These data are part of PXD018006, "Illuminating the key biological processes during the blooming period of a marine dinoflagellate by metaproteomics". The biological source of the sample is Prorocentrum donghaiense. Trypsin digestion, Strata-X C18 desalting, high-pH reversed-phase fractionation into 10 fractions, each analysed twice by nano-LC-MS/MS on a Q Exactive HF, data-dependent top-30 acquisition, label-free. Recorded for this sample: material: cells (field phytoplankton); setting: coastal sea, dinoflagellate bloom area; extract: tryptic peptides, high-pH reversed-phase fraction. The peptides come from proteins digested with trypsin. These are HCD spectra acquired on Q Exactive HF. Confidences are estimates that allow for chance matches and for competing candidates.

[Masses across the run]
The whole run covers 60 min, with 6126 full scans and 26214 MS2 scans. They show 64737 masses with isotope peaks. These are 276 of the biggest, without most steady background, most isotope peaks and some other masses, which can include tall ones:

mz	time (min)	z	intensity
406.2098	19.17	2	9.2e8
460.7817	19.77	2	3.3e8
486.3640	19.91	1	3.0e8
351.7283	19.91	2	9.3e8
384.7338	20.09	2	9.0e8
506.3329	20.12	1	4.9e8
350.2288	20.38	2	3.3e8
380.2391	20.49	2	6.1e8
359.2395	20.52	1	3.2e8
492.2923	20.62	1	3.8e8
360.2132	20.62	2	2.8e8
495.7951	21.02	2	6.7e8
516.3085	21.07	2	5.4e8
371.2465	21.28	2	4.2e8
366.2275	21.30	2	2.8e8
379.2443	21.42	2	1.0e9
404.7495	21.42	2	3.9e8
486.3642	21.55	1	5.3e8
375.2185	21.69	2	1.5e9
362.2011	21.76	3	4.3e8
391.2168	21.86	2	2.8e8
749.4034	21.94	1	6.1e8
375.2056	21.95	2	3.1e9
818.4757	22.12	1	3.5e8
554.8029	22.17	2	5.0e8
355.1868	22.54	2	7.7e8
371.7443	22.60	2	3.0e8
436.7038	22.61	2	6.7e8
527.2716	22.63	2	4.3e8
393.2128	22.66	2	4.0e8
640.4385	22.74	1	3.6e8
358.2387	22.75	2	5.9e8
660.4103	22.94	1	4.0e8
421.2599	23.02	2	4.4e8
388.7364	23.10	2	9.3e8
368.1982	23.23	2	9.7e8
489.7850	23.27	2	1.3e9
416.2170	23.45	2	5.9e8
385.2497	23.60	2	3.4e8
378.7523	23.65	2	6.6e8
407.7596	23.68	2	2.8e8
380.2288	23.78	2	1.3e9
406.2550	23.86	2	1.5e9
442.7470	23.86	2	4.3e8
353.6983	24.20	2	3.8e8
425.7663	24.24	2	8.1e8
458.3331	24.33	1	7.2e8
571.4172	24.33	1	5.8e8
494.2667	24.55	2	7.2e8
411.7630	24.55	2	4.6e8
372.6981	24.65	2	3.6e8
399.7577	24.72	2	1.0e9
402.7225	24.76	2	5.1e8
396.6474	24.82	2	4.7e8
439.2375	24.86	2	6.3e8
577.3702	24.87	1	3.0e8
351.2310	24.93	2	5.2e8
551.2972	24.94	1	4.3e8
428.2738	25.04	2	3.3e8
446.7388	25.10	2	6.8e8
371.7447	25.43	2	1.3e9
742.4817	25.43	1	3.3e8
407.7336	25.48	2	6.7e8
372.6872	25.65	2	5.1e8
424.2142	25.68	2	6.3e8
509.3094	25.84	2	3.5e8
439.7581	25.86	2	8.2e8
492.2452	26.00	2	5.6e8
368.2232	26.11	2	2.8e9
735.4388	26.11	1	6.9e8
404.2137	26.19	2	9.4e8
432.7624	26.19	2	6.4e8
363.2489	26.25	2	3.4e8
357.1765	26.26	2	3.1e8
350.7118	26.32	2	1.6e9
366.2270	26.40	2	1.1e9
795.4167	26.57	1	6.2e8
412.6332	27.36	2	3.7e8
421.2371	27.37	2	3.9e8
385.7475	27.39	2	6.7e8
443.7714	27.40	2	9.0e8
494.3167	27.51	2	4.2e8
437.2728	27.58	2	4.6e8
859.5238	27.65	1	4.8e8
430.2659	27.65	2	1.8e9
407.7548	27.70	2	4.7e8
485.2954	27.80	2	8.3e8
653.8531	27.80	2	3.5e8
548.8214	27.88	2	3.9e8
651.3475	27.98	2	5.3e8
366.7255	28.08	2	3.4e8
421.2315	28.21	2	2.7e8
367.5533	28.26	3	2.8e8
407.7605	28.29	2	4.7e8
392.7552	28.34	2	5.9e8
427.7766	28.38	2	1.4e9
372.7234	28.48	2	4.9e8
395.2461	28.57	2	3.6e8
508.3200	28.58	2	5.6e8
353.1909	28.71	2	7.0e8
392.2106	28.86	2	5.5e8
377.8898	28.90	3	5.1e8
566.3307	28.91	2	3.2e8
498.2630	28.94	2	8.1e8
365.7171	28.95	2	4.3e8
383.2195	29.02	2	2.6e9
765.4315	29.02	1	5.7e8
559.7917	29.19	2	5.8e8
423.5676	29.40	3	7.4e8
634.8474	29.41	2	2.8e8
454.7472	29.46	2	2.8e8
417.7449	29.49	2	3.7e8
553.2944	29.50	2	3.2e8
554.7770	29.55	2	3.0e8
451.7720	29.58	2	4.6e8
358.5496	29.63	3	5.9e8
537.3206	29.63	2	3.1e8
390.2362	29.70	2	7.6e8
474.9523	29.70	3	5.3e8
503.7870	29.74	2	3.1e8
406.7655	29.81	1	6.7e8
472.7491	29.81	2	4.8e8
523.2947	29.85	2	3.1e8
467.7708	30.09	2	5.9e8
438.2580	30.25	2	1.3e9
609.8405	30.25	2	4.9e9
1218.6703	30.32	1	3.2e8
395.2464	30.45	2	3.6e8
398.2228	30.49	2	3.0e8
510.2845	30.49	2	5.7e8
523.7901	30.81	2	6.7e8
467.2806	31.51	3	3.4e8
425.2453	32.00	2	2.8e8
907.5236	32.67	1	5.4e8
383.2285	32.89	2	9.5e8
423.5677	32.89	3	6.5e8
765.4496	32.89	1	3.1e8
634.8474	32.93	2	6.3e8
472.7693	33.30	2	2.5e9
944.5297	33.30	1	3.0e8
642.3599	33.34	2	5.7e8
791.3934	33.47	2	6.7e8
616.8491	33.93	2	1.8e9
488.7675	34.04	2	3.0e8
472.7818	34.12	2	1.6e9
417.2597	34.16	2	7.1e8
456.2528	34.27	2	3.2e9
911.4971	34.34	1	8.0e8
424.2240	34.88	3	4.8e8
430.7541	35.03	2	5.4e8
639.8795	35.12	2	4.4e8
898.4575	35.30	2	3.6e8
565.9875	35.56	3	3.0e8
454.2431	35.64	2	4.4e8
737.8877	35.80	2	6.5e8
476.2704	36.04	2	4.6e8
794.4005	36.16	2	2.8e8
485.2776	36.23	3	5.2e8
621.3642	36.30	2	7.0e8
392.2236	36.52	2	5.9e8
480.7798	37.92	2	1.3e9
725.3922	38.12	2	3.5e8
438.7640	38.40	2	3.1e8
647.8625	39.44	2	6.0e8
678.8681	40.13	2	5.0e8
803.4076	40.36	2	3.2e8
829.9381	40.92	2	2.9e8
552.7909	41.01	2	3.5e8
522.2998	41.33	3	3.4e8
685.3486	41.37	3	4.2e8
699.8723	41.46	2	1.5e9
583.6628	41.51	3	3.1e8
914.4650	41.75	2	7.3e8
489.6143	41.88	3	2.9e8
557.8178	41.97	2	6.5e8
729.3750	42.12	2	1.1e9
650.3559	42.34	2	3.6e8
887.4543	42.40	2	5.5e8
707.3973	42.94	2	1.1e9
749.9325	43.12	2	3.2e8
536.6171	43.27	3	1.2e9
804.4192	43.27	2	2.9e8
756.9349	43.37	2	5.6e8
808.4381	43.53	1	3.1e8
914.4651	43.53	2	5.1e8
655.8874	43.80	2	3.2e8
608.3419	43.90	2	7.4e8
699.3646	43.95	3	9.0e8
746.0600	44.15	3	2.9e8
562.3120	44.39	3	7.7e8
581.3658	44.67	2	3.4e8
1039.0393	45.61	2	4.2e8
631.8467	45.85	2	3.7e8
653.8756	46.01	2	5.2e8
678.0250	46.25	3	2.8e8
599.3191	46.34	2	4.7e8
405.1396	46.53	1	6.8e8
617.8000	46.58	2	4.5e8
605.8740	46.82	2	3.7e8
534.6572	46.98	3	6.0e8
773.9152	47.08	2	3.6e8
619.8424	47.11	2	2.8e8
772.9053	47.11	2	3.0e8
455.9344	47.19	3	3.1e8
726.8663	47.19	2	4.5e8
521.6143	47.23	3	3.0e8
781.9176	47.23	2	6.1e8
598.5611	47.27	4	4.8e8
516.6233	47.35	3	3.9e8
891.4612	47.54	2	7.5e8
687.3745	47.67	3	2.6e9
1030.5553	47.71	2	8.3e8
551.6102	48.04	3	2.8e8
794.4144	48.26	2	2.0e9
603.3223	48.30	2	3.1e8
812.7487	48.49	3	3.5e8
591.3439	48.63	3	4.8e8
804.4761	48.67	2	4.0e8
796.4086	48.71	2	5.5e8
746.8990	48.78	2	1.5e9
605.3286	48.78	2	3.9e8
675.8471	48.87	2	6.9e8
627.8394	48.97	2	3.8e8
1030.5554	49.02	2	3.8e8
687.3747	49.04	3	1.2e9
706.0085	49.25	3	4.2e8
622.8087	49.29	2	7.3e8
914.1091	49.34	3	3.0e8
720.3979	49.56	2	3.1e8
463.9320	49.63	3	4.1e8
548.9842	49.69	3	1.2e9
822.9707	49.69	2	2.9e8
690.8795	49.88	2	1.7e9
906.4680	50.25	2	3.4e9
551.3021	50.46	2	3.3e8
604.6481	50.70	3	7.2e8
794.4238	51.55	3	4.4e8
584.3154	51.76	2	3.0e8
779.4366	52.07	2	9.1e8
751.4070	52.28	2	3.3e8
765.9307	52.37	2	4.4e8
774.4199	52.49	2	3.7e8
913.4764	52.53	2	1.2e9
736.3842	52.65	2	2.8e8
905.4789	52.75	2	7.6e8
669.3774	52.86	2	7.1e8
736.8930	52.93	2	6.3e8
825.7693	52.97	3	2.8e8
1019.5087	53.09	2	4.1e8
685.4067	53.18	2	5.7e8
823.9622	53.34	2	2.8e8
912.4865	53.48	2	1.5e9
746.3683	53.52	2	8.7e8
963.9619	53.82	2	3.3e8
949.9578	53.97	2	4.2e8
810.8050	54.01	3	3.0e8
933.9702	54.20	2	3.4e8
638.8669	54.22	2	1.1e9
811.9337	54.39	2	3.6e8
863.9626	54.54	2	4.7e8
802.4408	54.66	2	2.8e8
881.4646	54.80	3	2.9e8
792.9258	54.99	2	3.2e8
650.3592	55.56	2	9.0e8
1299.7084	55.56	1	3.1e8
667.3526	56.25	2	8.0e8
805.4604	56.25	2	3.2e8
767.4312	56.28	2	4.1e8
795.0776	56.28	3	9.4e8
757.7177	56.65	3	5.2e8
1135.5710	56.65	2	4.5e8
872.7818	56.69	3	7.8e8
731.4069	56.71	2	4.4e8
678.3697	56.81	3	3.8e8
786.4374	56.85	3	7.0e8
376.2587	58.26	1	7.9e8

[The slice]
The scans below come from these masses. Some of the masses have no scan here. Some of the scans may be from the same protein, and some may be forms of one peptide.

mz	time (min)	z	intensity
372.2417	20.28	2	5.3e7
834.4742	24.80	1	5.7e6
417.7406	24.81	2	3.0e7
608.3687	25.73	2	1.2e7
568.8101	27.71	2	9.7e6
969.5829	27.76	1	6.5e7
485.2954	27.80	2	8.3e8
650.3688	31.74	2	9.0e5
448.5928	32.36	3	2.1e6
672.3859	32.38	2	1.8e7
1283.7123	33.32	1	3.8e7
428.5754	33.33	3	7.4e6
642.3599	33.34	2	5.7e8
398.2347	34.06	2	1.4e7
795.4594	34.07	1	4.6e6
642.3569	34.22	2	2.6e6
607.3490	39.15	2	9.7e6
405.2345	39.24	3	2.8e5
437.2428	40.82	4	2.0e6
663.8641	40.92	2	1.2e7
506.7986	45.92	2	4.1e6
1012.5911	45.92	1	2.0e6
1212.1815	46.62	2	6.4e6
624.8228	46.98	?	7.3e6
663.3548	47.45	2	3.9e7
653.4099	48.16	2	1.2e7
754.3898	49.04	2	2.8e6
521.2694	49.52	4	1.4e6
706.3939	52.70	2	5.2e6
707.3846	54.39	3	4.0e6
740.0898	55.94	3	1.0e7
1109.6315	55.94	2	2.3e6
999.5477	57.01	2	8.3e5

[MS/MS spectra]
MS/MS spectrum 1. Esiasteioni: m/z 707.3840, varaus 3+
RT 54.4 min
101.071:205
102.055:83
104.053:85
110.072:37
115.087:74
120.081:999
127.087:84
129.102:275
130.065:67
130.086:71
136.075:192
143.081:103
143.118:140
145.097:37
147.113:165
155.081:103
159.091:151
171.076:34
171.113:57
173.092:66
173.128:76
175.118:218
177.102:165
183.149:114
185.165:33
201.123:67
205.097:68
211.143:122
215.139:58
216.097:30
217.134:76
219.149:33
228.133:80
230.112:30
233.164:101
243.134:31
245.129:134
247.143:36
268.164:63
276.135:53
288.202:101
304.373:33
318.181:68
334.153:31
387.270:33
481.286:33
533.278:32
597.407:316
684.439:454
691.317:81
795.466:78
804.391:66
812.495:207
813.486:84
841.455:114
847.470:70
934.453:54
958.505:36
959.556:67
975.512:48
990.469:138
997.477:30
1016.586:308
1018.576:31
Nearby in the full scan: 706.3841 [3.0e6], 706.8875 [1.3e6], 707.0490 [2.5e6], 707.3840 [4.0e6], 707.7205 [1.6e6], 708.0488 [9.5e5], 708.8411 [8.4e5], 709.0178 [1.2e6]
Leading candidate: DGGKFWLEGIGFQSPLVLR picked at isotope +1, 0.99
Source protein: Uncharacterized protein (PCOR1329_LOCUS63255, A0ABN9W3Y1, Prorocentrum cordatum)
Peak labels:
- immonium Q, 101.07
- immonium E, 102.06
- immonium F, 120.08
- internal GI-CO, 143.12
- immonium W, 159.09
- b4-NH3²⁺, 171.08
- internal GI, 171.11
- y1, 175.12
- internal GF-CO, 177.10
- internal PL-CO, 183.15
- internal GF, 205.10
- internal PL, 211.14
- internal LE-CO, 215.14
- internal QS, 216.10
- internal GIG, 228.13
- internal LE, 243.13
- internal FQ, 276.14
- y2, 288.20
- internal IGF, 318.18
- internal FW, 334.15
- y3, 387.27
- y5, 597.41
- y6, 684.44
- b6, 691.32
- y7-NH3, 795.47
- y7, 812.50
- y8, 959.56
- b9, 990.47
- y9, 1016.59

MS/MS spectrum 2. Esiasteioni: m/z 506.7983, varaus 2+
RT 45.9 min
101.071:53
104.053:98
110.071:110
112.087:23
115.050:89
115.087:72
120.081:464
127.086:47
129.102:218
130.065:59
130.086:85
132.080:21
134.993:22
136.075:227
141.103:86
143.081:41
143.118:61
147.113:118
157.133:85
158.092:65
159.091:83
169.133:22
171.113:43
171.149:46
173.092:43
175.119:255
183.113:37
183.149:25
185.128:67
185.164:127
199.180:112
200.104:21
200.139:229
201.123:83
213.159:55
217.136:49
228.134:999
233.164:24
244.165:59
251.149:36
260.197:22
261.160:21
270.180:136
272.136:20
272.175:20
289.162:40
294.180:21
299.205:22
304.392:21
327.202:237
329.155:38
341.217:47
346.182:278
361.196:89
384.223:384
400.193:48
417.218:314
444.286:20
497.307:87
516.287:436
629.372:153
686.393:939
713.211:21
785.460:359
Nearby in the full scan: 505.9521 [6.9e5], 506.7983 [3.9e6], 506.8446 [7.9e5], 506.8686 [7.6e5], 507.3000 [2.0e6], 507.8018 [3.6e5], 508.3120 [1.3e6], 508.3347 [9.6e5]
Leading candidate: (carb)-AIVGIVAGGGR, 0.90
Source protein: Ribosomal protein L2 C-terminal domain-containing protein (PCOR1329_LOCUS60958, A0ABN9VT28, Prorocentrum cordatum)
Peak labels:
- immonium R-NH3, 112.09
- b1, 115.05
- internal GI-CO, 143.12
- y1-NH3, 158.09
- internal GI, 171.11
- y1, 175.12
- internal IV-CO, 185.16
- a2, 200.14
- internal IV, 213.16
- b2, 228.13
- internal IVG, 270.18
- y3-NH3, 272.14
- y3, 289.16
- a3, 299.21
- b3, 327.20
- y4-NH3, 329.16
- internal GIVA, 341.22
- y4, 346.18
- b4, 384.22
- y5-NH3, 400.19
- y5, 417.22
- b5, 497.31
- y6, 516.29
- y7, 629.37
- y8, 686.39
- y9, 785.46

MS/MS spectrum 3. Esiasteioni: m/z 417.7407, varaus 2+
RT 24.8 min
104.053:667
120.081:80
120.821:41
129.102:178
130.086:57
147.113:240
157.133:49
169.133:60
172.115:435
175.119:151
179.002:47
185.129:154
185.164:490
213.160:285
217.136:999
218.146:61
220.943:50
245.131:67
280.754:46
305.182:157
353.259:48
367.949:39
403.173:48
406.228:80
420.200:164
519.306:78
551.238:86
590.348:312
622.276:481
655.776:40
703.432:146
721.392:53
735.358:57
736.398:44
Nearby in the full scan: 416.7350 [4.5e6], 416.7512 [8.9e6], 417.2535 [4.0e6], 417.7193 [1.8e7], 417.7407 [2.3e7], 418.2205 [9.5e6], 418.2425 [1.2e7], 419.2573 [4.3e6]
Leading candidate: MLALTSAK, 0.99
Source protein: Uncharacterized protein (PCOR1329_LOCUS63255, A0ABN9W3Y1, Prorocentrum cordatum)
Peak labels:
- immonium M, 104.05
- y1-H2O, 129.10
- y1-NH3, 130.09
- y1, 147.11
- internal LA-CO, 157.13
- internal LA, 185.13
- a2, 217.14
- y2, 218.15
- b2, 245.13
- y3, 305.18
- y4, 406.23
- y5, 519.31
- y6, 590.35
- y7, 703.43

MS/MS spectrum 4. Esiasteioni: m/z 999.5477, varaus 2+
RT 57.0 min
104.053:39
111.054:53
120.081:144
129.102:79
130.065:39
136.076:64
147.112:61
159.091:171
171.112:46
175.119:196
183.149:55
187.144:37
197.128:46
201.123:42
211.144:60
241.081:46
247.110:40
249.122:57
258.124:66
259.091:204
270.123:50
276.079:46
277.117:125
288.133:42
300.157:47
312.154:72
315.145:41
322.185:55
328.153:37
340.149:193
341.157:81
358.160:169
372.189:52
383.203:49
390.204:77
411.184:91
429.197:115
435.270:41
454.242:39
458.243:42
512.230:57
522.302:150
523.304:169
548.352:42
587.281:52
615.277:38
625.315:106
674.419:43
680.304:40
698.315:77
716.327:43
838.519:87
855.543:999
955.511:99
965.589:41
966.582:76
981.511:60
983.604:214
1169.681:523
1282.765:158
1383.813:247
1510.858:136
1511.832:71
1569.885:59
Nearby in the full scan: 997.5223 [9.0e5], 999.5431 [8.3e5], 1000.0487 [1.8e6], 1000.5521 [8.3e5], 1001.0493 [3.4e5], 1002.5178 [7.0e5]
Leading candidate: EEVAWTIWQPPLLLFR, 0.99
Source protein: Glycosyltransferase 2-like domain-containing protein (PCOR1329_LOCUS59709, A0ABN9VRB7, Prorocentrum cordatum)
Peak labels:
- immonium F, 120.08
- immonium W, 159.09
- internal VA, 171.11
- y1, 175.12
- internal PL-CO, 183.15
- internal PL, 211.14
- b2-H2O, 241.08
- internal AW, 258.12
- b2, 259.09
- internal WT-H2O, 270.12
- internal WT, 288.13
- internal EVA, 300.16
- internal WQ, 315.15
- y2, 322.19
- b3-H2O, 340.15
- b3, 358.16
- b4-H2O, 411.18
- b4, 429.20
- y3, 435.27
- y4, 548.35
- a5, 587.28
- b5, 615.28
- b6-H2O, 698.32
- b6, 716.33
- y7-NH3, 838.52
- y7, 855.54
- y8-NH3, 966.58
- y8, 983.60
- y9, 1169.68
- y10, 1282.77
- y11, 1383.81
- y12, 1569.89

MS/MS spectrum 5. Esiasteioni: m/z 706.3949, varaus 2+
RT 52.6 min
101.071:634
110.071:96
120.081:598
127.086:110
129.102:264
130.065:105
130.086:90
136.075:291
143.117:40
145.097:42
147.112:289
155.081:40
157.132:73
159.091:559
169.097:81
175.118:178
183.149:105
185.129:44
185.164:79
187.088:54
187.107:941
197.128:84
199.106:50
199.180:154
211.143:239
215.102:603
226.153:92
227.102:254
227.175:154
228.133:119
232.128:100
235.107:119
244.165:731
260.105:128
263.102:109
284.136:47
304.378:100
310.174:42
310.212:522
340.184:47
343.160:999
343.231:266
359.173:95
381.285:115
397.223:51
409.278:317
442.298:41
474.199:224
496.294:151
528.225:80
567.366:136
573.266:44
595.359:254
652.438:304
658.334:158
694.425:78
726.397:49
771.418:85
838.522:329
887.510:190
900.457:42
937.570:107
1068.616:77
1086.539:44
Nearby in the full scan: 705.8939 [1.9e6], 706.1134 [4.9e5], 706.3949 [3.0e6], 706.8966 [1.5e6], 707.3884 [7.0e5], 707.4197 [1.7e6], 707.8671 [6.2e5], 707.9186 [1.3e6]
Leading candidate: DVQMVWPLVVPK picked at isotope +1, 0.99
Source protein: Uncharacterized protein (PCOR1329_LOCUS63255, A0ABN9W3Y1, Prorocentrum cordatum)
Peak labels:
- immonium Q, 101.07
- y1-H2O, 129.10
- y1-NH3, 130.09
- y1, 147.11
- immonium W, 159.09
- internal PL-CO, 183.15
- a2, 187.11
- internal VP, 197.13
- internal PL, 211.14
- b2, 215.10
- y2-H2O, 226.15
- internal VQ, 228.13
- y2, 244.17
- internal QM, 260.11
- internal WP, 284.14
- internal PLV, 310.21
- b3, 343.16
- y3, 343.23
- internal VQM, 359.17
- internal WPL, 397.22
- internal PLVV, 409.28
- y4, 442.30
- b4, 474.20
- b5, 573.27
- y6, 652.44
- y7, 838.52
- y8, 937.57
- y9, 1068.62

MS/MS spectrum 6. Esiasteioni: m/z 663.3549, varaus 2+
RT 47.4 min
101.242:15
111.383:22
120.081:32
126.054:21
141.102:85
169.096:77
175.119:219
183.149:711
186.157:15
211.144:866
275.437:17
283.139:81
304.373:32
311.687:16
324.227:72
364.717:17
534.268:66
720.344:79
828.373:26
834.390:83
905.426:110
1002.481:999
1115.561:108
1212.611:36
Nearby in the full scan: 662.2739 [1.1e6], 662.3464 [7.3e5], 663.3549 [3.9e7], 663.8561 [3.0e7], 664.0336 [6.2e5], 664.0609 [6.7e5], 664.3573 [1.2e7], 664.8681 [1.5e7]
Leading candidate: LPIPANWMLDR, 0.99
Source protein: Protein S-acyltransferase (PCOR1329_LOCUS7722, A0ABN9Q0S3, Prorocentrum cordatum)
Peak labels:
- internal PA-CO, 141.10
- internal PA, 169.10
- y1, 175.12
- a2, 183.15
- b2, 211.14
- internal PAN, 283.14
- b3, 324.23
- y4, 534.27
- y5, 720.34
- y6, 834.39
- y7, 905.43
- y8, 1002.48
- y9, 1115.56
- y10, 1212.61

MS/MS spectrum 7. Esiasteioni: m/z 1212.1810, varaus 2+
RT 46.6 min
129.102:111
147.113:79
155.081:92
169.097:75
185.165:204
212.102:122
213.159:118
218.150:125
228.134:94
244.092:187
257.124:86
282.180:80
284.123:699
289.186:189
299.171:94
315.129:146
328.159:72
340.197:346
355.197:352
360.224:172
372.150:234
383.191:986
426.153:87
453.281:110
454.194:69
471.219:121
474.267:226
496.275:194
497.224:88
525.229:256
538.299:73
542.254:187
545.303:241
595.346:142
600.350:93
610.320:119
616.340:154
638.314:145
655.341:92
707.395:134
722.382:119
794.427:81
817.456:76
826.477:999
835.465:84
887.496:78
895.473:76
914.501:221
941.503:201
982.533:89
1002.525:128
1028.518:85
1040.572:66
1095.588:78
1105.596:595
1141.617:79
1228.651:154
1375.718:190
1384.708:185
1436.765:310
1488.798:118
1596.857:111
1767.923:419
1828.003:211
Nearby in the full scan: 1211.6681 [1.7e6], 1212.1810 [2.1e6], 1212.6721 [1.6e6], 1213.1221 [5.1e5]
Leading candidate: not identified

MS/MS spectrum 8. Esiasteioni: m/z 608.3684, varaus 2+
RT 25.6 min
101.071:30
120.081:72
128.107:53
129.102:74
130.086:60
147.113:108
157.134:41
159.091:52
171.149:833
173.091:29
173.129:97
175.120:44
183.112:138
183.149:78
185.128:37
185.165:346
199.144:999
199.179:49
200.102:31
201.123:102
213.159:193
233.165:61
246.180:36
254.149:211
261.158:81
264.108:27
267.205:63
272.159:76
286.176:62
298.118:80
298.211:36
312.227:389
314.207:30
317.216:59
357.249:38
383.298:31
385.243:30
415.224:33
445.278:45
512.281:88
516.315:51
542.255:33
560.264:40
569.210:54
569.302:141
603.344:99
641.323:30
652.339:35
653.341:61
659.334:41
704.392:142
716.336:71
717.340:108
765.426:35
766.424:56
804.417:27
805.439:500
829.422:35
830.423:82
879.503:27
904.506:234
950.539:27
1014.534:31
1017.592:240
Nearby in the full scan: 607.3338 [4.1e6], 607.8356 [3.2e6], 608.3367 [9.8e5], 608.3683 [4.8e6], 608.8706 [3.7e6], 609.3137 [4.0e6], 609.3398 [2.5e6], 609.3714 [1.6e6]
Leading candidate: VVLVTTSAQAVK, 0.99
Source protein: Uncharacterized protein (PCOR1329_LOCUS63255, A0ABN9W3Y1, Prorocentrum cordatum)
Peak labels:
- immonium Q, 101.07
- y1-H2O, 129.10
- y1-NH3, 130.09
- y1, 147.11
- a2, 171.15
- internal VT-CO, 173.13
- internal VT-H2O, 183.11
- internal VL-CO, 185.17
- b2, 199.14
- internal AQ, 200.10
- internal VT, 201.12
- internal VL, 213.16
- y2, 246.18
- b3, 312.23
- internal LVT, 314.21
- y3, 317.22
- y4, 445.28
- y5, 516.32
- y6, 603.34
- y7, 704.39
- y8, 805.44
- y9, 904.51
- y10, 1017.59

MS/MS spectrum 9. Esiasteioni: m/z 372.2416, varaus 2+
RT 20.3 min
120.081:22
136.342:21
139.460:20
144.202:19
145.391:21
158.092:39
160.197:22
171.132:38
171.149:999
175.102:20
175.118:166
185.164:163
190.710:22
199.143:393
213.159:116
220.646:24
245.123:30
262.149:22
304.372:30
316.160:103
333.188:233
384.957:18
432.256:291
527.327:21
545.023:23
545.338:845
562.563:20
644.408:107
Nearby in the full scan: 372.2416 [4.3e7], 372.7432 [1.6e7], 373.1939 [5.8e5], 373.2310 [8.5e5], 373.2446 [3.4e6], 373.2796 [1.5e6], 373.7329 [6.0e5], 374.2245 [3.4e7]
Leading candidate: VLVVSGR(me), 0.40 / LVVVGTR, 0.15
Source protein: Uncharacterized protein (PCOR1329_LOCUS63255, A0ABN9W3Y1, Prorocentrum cordatum), if the peptide is right
Peak labels under the best match:
- a2, 185.16
- b2, 213.16
- y3-NH3, 316.16
- y3, 333.19
- y4, 432.26
- y6, 644.41

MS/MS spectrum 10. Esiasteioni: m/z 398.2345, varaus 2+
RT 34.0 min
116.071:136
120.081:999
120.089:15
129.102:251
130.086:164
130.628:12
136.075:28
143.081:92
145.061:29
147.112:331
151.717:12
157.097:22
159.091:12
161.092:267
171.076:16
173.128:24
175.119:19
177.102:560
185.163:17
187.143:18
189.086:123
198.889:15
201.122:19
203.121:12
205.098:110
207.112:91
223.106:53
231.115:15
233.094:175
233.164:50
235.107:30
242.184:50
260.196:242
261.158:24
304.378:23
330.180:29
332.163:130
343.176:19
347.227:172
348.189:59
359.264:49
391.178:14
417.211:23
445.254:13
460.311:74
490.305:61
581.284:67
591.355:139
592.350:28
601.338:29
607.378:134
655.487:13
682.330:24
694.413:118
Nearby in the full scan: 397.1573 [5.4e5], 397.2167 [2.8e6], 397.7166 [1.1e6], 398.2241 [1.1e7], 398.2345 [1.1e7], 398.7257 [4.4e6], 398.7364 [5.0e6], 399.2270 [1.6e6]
Leading candidate: TSFLSLK, 0.98
Source protein: KIF-binding protein (PCOR1329_LOCUS42564, A0ABN9TVW6, Prorocentrum cordatum)
Peak labels:
- immonium F, 120.08
- y1-H2O, 129.10
- y1-NH3, 130.09
- y1, 147.11
- a2, 161.09
- b2-H2O, 171.08
- internal LS-CO, 173.13
- b2, 189.09
- internal LS, 201.12
- internal SF-CO, 207.11
- internal FL-CO, 233.16
- internal SF, 235.11
- y2-H2O, 242.18
- y2, 260.20
- internal FL, 261.16
- internal SFL-H2O, 330.18
- y3, 347.23
- internal SFL, 348.19
- y4, 460.31
- y5, 607.38
- y6, 694.41

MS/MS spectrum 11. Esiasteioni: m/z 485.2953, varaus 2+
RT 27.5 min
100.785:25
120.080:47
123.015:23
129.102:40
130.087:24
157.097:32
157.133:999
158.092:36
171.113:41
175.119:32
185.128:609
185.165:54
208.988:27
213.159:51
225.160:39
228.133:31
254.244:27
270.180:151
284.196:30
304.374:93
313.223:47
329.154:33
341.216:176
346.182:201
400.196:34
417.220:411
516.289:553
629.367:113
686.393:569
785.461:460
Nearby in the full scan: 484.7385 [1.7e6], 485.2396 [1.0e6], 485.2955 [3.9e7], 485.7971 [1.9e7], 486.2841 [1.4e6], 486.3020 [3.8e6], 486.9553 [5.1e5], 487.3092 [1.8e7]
Compared with scan 2, the neutral mass is about 43.01 Da lighter. Recurring here: that scan's y1, y4, y5, y6, y7, y8 and y9. Shifted by that mass: scan 2's b2 to 185.13, b3 to 284.20, b4 to 341.22.
Leading candidate: AIVGIVAGGGR, 0.99
Source protein: Ribosomal protein L2 C-terminal domain-containing protein (PCOR1329_LOCUS60958, A0ABN9VT28, Prorocentrum cordatum)
Peak labels:
- internal VG-CO, 129.10
- internal VG, 157.10
- a2, 157.13
- y1-NH3, 158.09
- internal GI, 171.11
- y1, 175.12
- b2, 185.13
- internal IV-CO, 185.17
- internal IV, 213.16
- internal VAG, 228.13
- internal IVG, 270.18
- b3, 284.20
- a4, 313.22
- y4-NH3, 329.15
- b4, 341.22
- y4, 346.18
- y5-NH3, 400.20
- y5, 417.22
- y6, 516.29
- y7, 629.37
- y8, 686.39
- y9, 785.46

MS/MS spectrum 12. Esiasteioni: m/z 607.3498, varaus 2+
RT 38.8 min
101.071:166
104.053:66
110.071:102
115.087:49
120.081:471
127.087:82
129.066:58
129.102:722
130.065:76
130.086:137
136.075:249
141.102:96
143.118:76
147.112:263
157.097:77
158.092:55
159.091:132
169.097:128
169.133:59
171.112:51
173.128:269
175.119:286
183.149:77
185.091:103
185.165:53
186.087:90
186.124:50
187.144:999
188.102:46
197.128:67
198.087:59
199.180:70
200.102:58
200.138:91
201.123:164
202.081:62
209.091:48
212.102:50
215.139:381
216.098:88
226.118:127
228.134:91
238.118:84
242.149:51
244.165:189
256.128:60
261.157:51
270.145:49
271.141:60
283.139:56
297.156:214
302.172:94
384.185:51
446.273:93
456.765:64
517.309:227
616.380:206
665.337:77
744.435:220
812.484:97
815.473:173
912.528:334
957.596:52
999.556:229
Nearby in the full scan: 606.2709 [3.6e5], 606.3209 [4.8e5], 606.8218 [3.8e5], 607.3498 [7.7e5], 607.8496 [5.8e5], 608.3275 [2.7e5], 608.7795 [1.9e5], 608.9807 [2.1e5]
Leading candidate: TLSPAQVASALR, 0.99
Source protein: Uncharacterized protein (PCOR1329_LOCUS63255, A0ABN9W3Y1, Prorocentrum cordatum)
Peak labels:
- immonium Q, 101.07
- y1-NH3, 158.09
- y1, 175.12
- a2, 187.14
- b2-H2O, 197.13
- b2, 215.14
- internal SPA-H2O, 238.12
- internal SPA, 256.13
- internal PAQ, 297.16
- b3, 302.17
- internal SPAQ, 384.19
- y4, 446.27
- y9²⁺, 456.77
- y5, 517.31
- y6, 616.38
- y7, 744.44
- y8, 815.47
- y9, 912.53
- y10, 999.56

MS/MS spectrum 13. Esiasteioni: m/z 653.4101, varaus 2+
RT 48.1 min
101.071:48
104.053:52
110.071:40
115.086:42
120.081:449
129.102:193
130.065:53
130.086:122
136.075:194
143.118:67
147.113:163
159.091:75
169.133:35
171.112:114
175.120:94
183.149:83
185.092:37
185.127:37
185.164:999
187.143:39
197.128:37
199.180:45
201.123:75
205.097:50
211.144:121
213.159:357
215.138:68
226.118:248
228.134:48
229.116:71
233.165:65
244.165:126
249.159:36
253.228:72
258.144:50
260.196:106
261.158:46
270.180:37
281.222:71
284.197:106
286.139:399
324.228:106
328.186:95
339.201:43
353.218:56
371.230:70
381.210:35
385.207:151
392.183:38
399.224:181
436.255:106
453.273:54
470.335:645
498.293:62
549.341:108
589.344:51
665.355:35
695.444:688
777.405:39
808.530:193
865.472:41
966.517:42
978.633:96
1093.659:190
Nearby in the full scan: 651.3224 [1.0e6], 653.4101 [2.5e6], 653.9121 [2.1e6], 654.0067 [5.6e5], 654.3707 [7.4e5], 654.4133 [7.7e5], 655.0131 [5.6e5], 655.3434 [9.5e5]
Leading candidate: VLDGLLPQPLLK, 0.99
Source protein: Uncharacterized protein (PCOR1329_LOCUS63255, A0ABN9W3Y1, Prorocentrum cordatum)
Peak labels:
- immonium Q, 101.07
- y1-H2O, 129.10
- y1-NH3, 130.09
- internal GL-CO, 143.12
- y1, 147.11
- internal GL, 171.11
- internal LP-CO, 183.15
- a2, 185.16
- internal LD-CO, 201.12
- internal LP, 211.14
- b2, 213.16
- internal PQ, 226.12
- internal LD, 229.12
- y2, 260.20
- internal GLL, 284.20
- internal LDG, 286.14
- internal LLP, 324.23
- b3, 328.19
- internal LPQ, 339.20
- b4, 385.21
- internal LDGL, 399.22
- internal LPQP, 436.26
- y4, 470.34
- b5, 498.29
- internal PQPLL, 549.34
- y6, 695.44
- y7, 808.53
- y9, 978.63
- y10, 1093.66

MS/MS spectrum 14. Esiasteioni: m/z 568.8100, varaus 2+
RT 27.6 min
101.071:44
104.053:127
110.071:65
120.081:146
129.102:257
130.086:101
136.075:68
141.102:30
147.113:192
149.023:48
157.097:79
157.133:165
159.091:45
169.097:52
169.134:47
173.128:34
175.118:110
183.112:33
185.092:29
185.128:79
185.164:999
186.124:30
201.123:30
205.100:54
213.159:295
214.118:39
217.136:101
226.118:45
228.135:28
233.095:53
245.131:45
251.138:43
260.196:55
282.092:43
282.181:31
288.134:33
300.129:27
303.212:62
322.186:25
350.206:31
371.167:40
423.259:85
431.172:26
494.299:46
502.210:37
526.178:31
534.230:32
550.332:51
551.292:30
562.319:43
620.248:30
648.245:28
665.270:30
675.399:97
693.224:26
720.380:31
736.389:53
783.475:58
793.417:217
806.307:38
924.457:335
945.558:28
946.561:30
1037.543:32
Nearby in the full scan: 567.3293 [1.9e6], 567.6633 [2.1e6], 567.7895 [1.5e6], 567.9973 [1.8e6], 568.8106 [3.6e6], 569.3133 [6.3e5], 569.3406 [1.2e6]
Leading candidate: VLMGNQAYIK, 0.99
Source protein: Uncharacterized protein (PCOR1329_LOCUS63255, A0ABN9W3Y1, Prorocentrum cordatum)
Peak labels:
- immonium Q, 101.07
- immonium M, 104.05
- y1-H2O, 129.10
- y1-NH3, 130.09
- immonium Y, 136.08
- y1, 147.11
- a2, 185.16
- b2, 213.16
- internal LM-CO, 217.14
- internal LM, 245.13
- y2, 260.20
- internal GNQ, 300.13
- internal GNQA, 371.17
- y3, 423.26
- internal MGNQ, 431.17
- y4, 494.30
- y6, 736.39
- y7, 793.42
- y8, 924.46
- y9, 1037.54

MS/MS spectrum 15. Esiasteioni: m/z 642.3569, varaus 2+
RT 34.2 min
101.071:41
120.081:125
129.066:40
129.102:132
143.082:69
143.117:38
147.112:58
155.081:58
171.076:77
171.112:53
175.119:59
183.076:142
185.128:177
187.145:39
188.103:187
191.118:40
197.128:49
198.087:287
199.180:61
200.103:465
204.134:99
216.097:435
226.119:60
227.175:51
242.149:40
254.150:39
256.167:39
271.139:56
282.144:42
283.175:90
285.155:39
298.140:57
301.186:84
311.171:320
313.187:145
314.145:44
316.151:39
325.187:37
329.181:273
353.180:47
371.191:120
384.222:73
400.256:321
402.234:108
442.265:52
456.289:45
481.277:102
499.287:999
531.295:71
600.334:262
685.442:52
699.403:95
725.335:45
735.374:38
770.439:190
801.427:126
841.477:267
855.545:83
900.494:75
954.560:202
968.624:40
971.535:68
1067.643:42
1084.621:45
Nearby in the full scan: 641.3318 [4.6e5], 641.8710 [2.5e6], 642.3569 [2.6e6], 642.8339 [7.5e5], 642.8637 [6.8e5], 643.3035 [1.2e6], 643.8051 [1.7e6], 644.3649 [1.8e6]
Leading candidate: AQLAVGNVMPVGK, 0.90
Source protein: Ribosomal protein L2 C-terminal domain-containing protein (PCOR1329_LOCUS60958, A0ABN9VT28, Prorocentrum cordatum)
Peak labels:
- immonium Q, 101.07
- y1-H2O, 129.10
- y1, 147.11
- b2-NH3, 183.08
- b2, 200.10
- y2, 204.13
- internal PVG, 254.15
- internal VGN, 271.14
- b3, 313.19
- b4, 384.22
- y4, 400.26
- y5, 531.30
- y8, 801.43
- y9, 900.49
- y10, 971.54
- y11, 1084.62

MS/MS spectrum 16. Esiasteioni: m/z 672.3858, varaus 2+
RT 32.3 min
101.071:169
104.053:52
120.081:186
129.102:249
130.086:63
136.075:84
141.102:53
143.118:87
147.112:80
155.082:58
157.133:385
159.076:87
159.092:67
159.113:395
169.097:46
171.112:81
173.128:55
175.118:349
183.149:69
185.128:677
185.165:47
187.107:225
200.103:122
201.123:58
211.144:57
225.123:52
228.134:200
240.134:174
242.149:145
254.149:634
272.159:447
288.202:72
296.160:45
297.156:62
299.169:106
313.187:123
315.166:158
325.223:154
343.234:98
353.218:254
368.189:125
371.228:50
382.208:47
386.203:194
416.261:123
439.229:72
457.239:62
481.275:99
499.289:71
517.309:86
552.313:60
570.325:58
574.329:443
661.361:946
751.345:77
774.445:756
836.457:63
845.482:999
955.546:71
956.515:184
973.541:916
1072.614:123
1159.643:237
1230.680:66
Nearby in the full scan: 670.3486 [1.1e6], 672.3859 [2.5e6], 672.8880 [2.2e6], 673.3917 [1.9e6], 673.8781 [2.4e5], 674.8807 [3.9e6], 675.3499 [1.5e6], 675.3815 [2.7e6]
Leading candidate: IASVQALSGTGALR, 0.99
Source protein: Aspartate aminotransferase (PCOR1329_LOCUS60159, A0ABN9VPZ8, Prorocentrum cordatum)
Peak labels:
- immonium Q, 101.07
- a2, 157.13
- internal AS, 159.08
- internal SV-CO, 159.11
- internal SV-H2O, 169.10
- internal LS-CO, 173.13
- y1, 175.12
- b2, 185.13
- internal SV, 187.11
- internal QA, 200.10
- internal LS, 201.12
- internal VQ, 228.13
- internal GAL, 242.15
- b3-H2O, 254.15
- b3, 272.16
- y2, 288.20
- internal SVQ-H2O, 297.16
- internal VQA, 299.17
- internal QAL, 313.19
- internal SVQ, 315.17
- a4, 343.23
- b4-H2O, 353.22
- b4, 371.23
- internal ASVQ, 386.20
- y4, 416.26
- b5-H2O, 481.28
- b5, 499.29
- y5, 517.31
- b6-H2O, 552.31
- b6, 570.33
- y6, 574.33
- y7, 661.36
- y8, 774.45
- y9, 845.48
- y10-NH3, 956.52
- y10, 973.54
- y11, 1072.61
- y12, 1159.64
- y13, 1230.68

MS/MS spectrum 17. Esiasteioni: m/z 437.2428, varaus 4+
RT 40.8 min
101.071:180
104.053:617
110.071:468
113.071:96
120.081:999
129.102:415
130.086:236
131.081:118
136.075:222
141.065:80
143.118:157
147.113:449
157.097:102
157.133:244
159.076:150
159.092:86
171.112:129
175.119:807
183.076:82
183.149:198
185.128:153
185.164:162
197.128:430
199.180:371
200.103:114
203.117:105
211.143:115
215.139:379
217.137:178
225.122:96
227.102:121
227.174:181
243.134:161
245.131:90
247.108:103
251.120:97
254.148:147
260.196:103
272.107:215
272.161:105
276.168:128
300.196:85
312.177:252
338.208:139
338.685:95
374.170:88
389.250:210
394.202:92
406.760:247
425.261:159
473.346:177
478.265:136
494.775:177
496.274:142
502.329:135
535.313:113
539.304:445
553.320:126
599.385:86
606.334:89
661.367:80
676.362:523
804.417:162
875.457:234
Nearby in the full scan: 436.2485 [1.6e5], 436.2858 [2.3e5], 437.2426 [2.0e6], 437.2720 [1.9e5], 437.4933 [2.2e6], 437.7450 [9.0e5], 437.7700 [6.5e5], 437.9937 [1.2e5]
Leading candidate: ELLGTMLLAQHNLHR, 0.99
Source protein: tRNA-guanine(15) transglycosylase-like domain-containing protein (PCOR1329_LOCUS78587, A0ABN9XTI3, Prorocentrum cordatum)
Peak labels:
- immonium Q, 101.07
- immonium M, 104.05
- immonium H, 110.07
- y1, 175.12
- a2, 215.14
- b2-H2O, 225.12
- b2, 243.13
- internal LGT-H2O, 254.15
- internal LGT, 272.16
- y2, 312.18
- b3-H2O, 338.21
- y5²⁺, 338.69
- y6-NH3²⁺, 394.20
- y3, 425.26
- y8²⁺, 494.78
- b5-H2O, 496.27
- y4, 539.30
- y5, 676.36
- y6, 804.42
- y7, 875.46

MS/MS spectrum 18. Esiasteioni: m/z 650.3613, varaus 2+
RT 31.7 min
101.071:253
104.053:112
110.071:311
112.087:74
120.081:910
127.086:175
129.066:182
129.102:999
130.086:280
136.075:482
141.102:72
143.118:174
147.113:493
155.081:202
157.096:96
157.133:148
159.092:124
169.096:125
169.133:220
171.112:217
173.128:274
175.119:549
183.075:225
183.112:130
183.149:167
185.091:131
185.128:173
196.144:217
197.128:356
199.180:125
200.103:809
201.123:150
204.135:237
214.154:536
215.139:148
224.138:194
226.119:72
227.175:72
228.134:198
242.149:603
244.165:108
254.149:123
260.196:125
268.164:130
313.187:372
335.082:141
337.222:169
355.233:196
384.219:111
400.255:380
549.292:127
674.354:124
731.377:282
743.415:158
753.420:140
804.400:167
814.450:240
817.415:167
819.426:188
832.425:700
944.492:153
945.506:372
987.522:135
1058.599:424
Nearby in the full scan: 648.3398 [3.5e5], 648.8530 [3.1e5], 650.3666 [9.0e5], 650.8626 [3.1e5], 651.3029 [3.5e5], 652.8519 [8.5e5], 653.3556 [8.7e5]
Against scan 15, this peptide measures about 16.01 Da heavier. Recurring here: that scan's b2, b3, b4, y1, y2 and y4. Moved by the same mass: scan 15's y10 to 987.52.
Leading candidate: AQLAVGNVM(ox)PVGK, 0.90
Source protein: Ribosomal protein L2 C-terminal domain-containing protein (PCOR1329_LOCUS60958, A0ABN9VT28, Prorocentrum cordatum)
Peak labels:
- immonium Q, 101.07
- immonium M, 104.05
- y1-H2O, 129.10
- y1-NH3, 130.09
- y1, 147.11
- b2-NH3, 183.08
- b2, 200.10
- y2, 204.14
- internal AVG, 228.13
- internal PVG, 254.15
- b3, 313.19
- b4, 384.22
- y4, 400.26
- b8, 753.42
- y8, 817.42
- y10, 987.52

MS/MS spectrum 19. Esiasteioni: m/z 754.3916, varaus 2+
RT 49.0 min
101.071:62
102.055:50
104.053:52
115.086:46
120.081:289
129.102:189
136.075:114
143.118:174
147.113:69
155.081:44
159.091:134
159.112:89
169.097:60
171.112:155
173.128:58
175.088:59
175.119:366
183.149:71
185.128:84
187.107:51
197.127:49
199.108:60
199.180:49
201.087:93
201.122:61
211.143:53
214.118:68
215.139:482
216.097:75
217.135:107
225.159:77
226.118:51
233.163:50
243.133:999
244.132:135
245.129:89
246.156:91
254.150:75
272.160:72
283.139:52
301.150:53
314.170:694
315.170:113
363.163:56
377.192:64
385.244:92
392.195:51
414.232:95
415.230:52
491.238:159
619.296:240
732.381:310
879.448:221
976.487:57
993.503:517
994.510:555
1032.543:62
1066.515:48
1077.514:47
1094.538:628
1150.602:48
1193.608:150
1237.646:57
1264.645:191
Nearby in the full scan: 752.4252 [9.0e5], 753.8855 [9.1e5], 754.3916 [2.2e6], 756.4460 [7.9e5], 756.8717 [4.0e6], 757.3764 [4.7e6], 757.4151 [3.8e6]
Leading candidate: LEAVTNFLQNMAR picked at isotope +1, 0.99
Source protein: Uncharacterized protein (PCOR1329_LOCUS63255, A0ABN9W3Y1, Prorocentrum cordatum)
Peak labels:
- immonium Q, 101.07
- immonium E, 102.06
- immonium M, 104.05
- immonium F, 120.08
- internal AV-CO, 143.12
- internal AV, 171.11
- internal VT-CO, 173.13
- y1, 175.12
- internal EA, 201.09
- internal VT, 201.12
- a2, 215.14
- internal TN, 216.10
- b2, 243.13
- y2, 246.16
- internal AVT-H2O, 254.15
- internal AVT, 272.16
- b3, 314.17
- internal TNF, 363.16
- y3, 377.19
- y4, 491.24
- y5, 619.30
- y6, 732.38
- y7, 879.45
- y9-NH3, 1077.51
- y9, 1094.54
- y10, 1193.61
- y11, 1264.65

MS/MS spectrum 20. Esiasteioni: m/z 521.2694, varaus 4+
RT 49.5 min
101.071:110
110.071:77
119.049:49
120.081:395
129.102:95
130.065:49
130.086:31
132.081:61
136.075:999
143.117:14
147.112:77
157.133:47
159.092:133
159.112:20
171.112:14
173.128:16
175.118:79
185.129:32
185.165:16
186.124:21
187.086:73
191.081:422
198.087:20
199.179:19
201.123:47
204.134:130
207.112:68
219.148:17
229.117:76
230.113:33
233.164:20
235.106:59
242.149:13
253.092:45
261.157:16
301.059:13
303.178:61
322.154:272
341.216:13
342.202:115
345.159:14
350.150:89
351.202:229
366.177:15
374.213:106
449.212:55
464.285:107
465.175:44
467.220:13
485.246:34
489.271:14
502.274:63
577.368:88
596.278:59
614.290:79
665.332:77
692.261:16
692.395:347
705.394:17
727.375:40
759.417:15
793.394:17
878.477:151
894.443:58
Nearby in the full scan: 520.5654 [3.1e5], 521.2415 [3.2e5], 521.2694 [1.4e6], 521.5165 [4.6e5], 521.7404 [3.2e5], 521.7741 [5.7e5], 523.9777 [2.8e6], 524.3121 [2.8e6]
Leading candidate: unidentified

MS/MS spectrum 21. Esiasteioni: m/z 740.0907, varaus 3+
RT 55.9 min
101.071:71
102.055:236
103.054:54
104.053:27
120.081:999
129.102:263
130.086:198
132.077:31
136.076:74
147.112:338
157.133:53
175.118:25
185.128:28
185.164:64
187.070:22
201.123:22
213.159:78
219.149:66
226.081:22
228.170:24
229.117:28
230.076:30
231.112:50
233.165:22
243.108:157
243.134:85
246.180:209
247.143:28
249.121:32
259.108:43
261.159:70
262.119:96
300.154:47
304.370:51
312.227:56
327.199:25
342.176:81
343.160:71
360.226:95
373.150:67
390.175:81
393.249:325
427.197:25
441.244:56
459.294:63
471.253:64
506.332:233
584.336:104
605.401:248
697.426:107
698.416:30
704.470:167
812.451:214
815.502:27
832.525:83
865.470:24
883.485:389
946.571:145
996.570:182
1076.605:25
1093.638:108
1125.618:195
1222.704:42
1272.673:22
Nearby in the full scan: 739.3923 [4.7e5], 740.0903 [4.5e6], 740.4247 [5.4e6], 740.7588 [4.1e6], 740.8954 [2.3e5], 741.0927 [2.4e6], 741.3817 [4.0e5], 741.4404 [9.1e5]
Leading candidate: KLNDLLDALEFNQVVIFVK, 0.99
Source protein: RNA helicase (PCOR1329_LOCUS81973, A0ABN9Y2S5, Prorocentrum cordatum)
Peak labels:
- immonium Q, 101.07
- immonium E, 102.06
- immonium F, 120.08
- y1-H2O, 129.10
- y1-NH3, 130.09
- y1, 147.11
- internal AL-CO, 157.13
- internal AL, 185.13
- internal VI-CO, 185.16
- internal DA, 187.07
- internal DL-CO, 201.12
- internal VI, 213.16
- internal FV-CO, 219.15
- y2-H2O, 228.17
- internal DL, 229.12
- internal ND, 230.08
- internal IF-CO, 233.17
- internal NQ, 243.11
- internal LE, 243.13
- y2, 246.18
- internal FV, 247.14
- internal IF, 261.16
- internal FN, 262.12
- internal LDA, 300.15
- internal VVI, 312.23
- internal QVV, 327.20
- internal NQV, 342.18
- internal LND, 343.16
- internal VIF, 360.23
- internal FNQ, 390.18
- y3, 393.25
- internal NQVV, 441.24
- internal VVIF, 459.29
- b4, 471.25
- y4, 506.33
- b5, 584.34
- y5, 605.40
- b6, 697.43
- y6, 704.47
- b7, 812.45
- y7-NH3, 815.50
- y7, 832.53
- b8-H2O, 865.47
- b8, 883.49
- y8, 946.57
- b9, 996.57
- y9-NH3, 1076.61
- y9, 1093.64
- b10, 1125.62
- b11, 1272.67

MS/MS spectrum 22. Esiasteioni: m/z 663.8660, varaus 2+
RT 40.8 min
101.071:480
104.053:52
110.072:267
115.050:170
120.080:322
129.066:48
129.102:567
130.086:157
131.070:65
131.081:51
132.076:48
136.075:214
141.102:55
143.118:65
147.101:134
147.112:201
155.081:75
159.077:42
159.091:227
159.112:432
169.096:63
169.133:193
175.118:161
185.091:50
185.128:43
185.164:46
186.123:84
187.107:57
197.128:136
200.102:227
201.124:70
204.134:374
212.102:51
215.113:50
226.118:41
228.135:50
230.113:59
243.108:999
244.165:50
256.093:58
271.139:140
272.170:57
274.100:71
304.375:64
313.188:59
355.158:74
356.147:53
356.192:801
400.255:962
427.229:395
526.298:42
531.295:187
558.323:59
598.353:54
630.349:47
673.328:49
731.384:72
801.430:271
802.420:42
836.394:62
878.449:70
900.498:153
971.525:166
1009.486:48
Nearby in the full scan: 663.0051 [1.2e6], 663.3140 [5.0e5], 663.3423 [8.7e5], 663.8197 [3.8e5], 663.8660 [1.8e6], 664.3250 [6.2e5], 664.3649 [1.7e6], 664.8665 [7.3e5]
Compared with scan 15, the neutral mass is about 43.02 Da heavier. Shared peaks include scan 15's y1, y2, y4, y5, y8, y9 and y10. Shifted by that mass: scan 15's b4 to 427.23.
Leading candidate: (carb)-AQLAVGNVMPVGK, 0.90
Source protein: Ribosomal protein L2 C-terminal domain-containing protein (PCOR1329_LOCUS60958, A0ABN9VT28, Prorocentrum cordatum)
Peak labels:
- immonium Q, 101.07
- immonium M, 104.05
- b1, 115.05
- y1-H2O, 129.10
- y1-NH3, 130.09
- y1, 147.11
- internal PV-CO, 169.13
- internal LA, 185.13
- y2-H2O, 186.12
- y2-NH3, 187.11
- internal PV, 197.13
- y2, 204.13
- a2, 215.11
- internal AVG, 228.14
- b2, 243.11
- internal VGN, 271.14
- internal QLA, 313.19
- b3, 356.19
- y4, 400.26
- b4, 427.23
- b5, 526.30
- y5, 531.30
- y8, 801.43
- y9, 900.50
- y10, 971.53

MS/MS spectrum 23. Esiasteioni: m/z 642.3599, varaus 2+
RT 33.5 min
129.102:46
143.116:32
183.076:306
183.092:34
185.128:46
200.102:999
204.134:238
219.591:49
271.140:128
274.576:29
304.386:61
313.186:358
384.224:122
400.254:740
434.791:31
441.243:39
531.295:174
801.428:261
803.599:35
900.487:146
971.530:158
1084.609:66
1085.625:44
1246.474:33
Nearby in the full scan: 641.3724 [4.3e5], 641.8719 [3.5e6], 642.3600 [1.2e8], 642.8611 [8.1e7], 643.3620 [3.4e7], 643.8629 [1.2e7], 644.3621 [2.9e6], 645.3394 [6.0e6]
The same precursor as scan 15. Recurring here: that scan's b4, y2, y4, y5, y8, y9, y10 and y11.
Leading candidate: AQLAVGNVMPVGK, 0.99
Source protein: Ribosomal protein L2 C-terminal domain-containing protein (PCOR1329_LOCUS60958, A0ABN9VT28, Prorocentrum cordatum)
Peak labels:
- y1-H2O, 129.10
- b2-NH3, 183.08
- internal LA, 185.13
- b2, 200.10
- y2, 204.13
- internal VGN, 271.14
- b3, 313.19
- b4, 384.22
- y4, 400.25
- y5, 531.30
- y8, 801.43
- y9, 900.49
- y10, 971.53
- y11, 1084.61

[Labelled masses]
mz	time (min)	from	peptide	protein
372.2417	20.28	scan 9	VLVVSGR(me) (only a guess)	Uncharacterized protein (A0ABN9W3Y1), if the peptide is right
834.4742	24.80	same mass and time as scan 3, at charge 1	MLALTSAK	Uncharacterized protein (A0ABN9W3Y1)
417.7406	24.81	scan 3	MLALTSAK	Uncharacterized protein (A0ABN9W3Y1)
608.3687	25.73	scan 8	VVLVTTSAQAVK	Uncharacterized protein (A0ABN9W3Y1)
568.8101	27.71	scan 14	VLMGNQAYIK	Uncharacterized protein (A0ABN9W3Y1)
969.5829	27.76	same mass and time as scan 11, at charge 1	AIVGIVAGGGR	Ribosomal protein L2 C-terminal domain-containing protein (A0ABN9VT28)
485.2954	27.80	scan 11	AIVGIVAGGGR	Ribosomal protein L2 C-terminal domain-containing protein (A0ABN9VT28)
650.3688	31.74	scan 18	AQLAVGNVM(ox)PVGK	Ribosomal protein L2 C-terminal domain-containing protein (A0ABN9VT28)
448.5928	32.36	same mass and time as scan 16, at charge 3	IASVQALSGTGALR	Aspartate aminotransferase (A0ABN9VPZ8)
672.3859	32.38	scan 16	IASVQALSGTGALR	Aspartate aminotransferase (A0ABN9VPZ8)
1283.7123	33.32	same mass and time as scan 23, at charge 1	AQLAVGNVMPVGK	Ribosomal protein L2 C-terminal domain-containing protein (A0ABN9VT28)
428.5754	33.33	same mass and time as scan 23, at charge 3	AQLAVGNVMPVGK	Ribosomal protein L2 C-terminal domain-containing protein (A0ABN9VT28)
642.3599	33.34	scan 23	AQLAVGNVMPVGK	Ribosomal protein L2 C-terminal domain-containing protein (A0ABN9VT28)
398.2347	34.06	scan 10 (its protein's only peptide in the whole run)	TSFLSLK	KIF-binding protein (A0ABN9TVW6) (rests on one peptide)
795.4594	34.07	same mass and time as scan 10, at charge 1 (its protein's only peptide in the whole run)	TSFLSLK	KIF-binding protein (A0ABN9TVW6) (rests on one peptide)
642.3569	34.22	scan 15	AQLAVGNVMPVGK	Ribosomal protein L2 C-terminal domain-containing protein (A0ABN9VT28)
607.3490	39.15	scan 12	TLSPAQVASALR	Uncharacterized protein (A0ABN9W3Y1)
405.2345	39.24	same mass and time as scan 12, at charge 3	TLSPAQVASALR	Uncharacterized protein (A0ABN9W3Y1)
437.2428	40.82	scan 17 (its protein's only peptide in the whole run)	ELLGTMLLAQHNLHR	tRNA-guanine(15) transglycosylase-like domain-containing protein (A0ABN9XTI3) (rests on one peptide)
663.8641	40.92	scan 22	(carb)-AQLAVGNVMPVGK	Ribosomal protein L2 C-terminal domain-containing protein (A0ABN9VT28)
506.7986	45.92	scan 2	(carb)-AIVGIVAGGGR	Ribosomal protein L2 C-terminal domain-containing protein (A0ABN9VT28)
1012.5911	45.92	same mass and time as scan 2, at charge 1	(carb)-AIVGIVAGGGR	Ribosomal protein L2 C-terminal domain-containing protein (A0ABN9VT28)
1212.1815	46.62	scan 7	unknown	-
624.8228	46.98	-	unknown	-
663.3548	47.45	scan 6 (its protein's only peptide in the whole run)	LPIPANWMLDR	Protein S-acyltransferase (A0ABN9Q0S3) (rests on one peptide)
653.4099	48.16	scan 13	VLDGLLPQPLLK	Uncharacterized protein (A0ABN9W3Y1)
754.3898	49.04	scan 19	LEAVTNFLQNMAR picked at isotope +1	Uncharacterized protein (A0ABN9W3Y1)
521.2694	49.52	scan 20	unknown	-
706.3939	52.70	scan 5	DVQMVWPLVVPK picked at isotope +1	Uncharacterized protein (A0ABN9W3Y1)
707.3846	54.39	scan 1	DGGKFWLEGIGFQSPLVLR picked at isotope +1	Uncharacterized protein (A0ABN9W3Y1)
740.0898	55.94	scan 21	KLNDLLDALEFNQVVIFVK	RNA helicase (A0ABN9Y2S5)
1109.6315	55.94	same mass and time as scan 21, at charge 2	KLNDLLDALEFNQVVIFVK	RNA helicase (A0ABN9Y2S5)
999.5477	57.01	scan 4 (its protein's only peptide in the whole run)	EEVAWTIWQPPLLLFR	Glycosyltransferase 2-like domain-containing protein (A0ABN9VRB7) (rests on one peptide)

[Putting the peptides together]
- Scans 1, 3, 5, 8, 12, 13, 14 and 19: 8 peptides of Uncharacterized protein (PCOR1329_LOCUS63255, A0ABN9W3Y1, Prorocentrum cordatum). These scans cover residues 1987-1998, 3607-3618, 7519-7526, 7688-7697, 10035-10053, 13445-13456, 14094-14105 and 15515-15527 of its 15912 residues. Scan 9 may belong here too.
- Scans 2, 11, 15, 18, 22 and 23: 2 peptides of Ribosomal protein L2 C-terminal domain-containing protein (PCOR1329_LOCUS60958, A0ABN9VT28, Prorocentrum cordatum). These scans cover residues 137-149 and 207-217 of its 298 residues.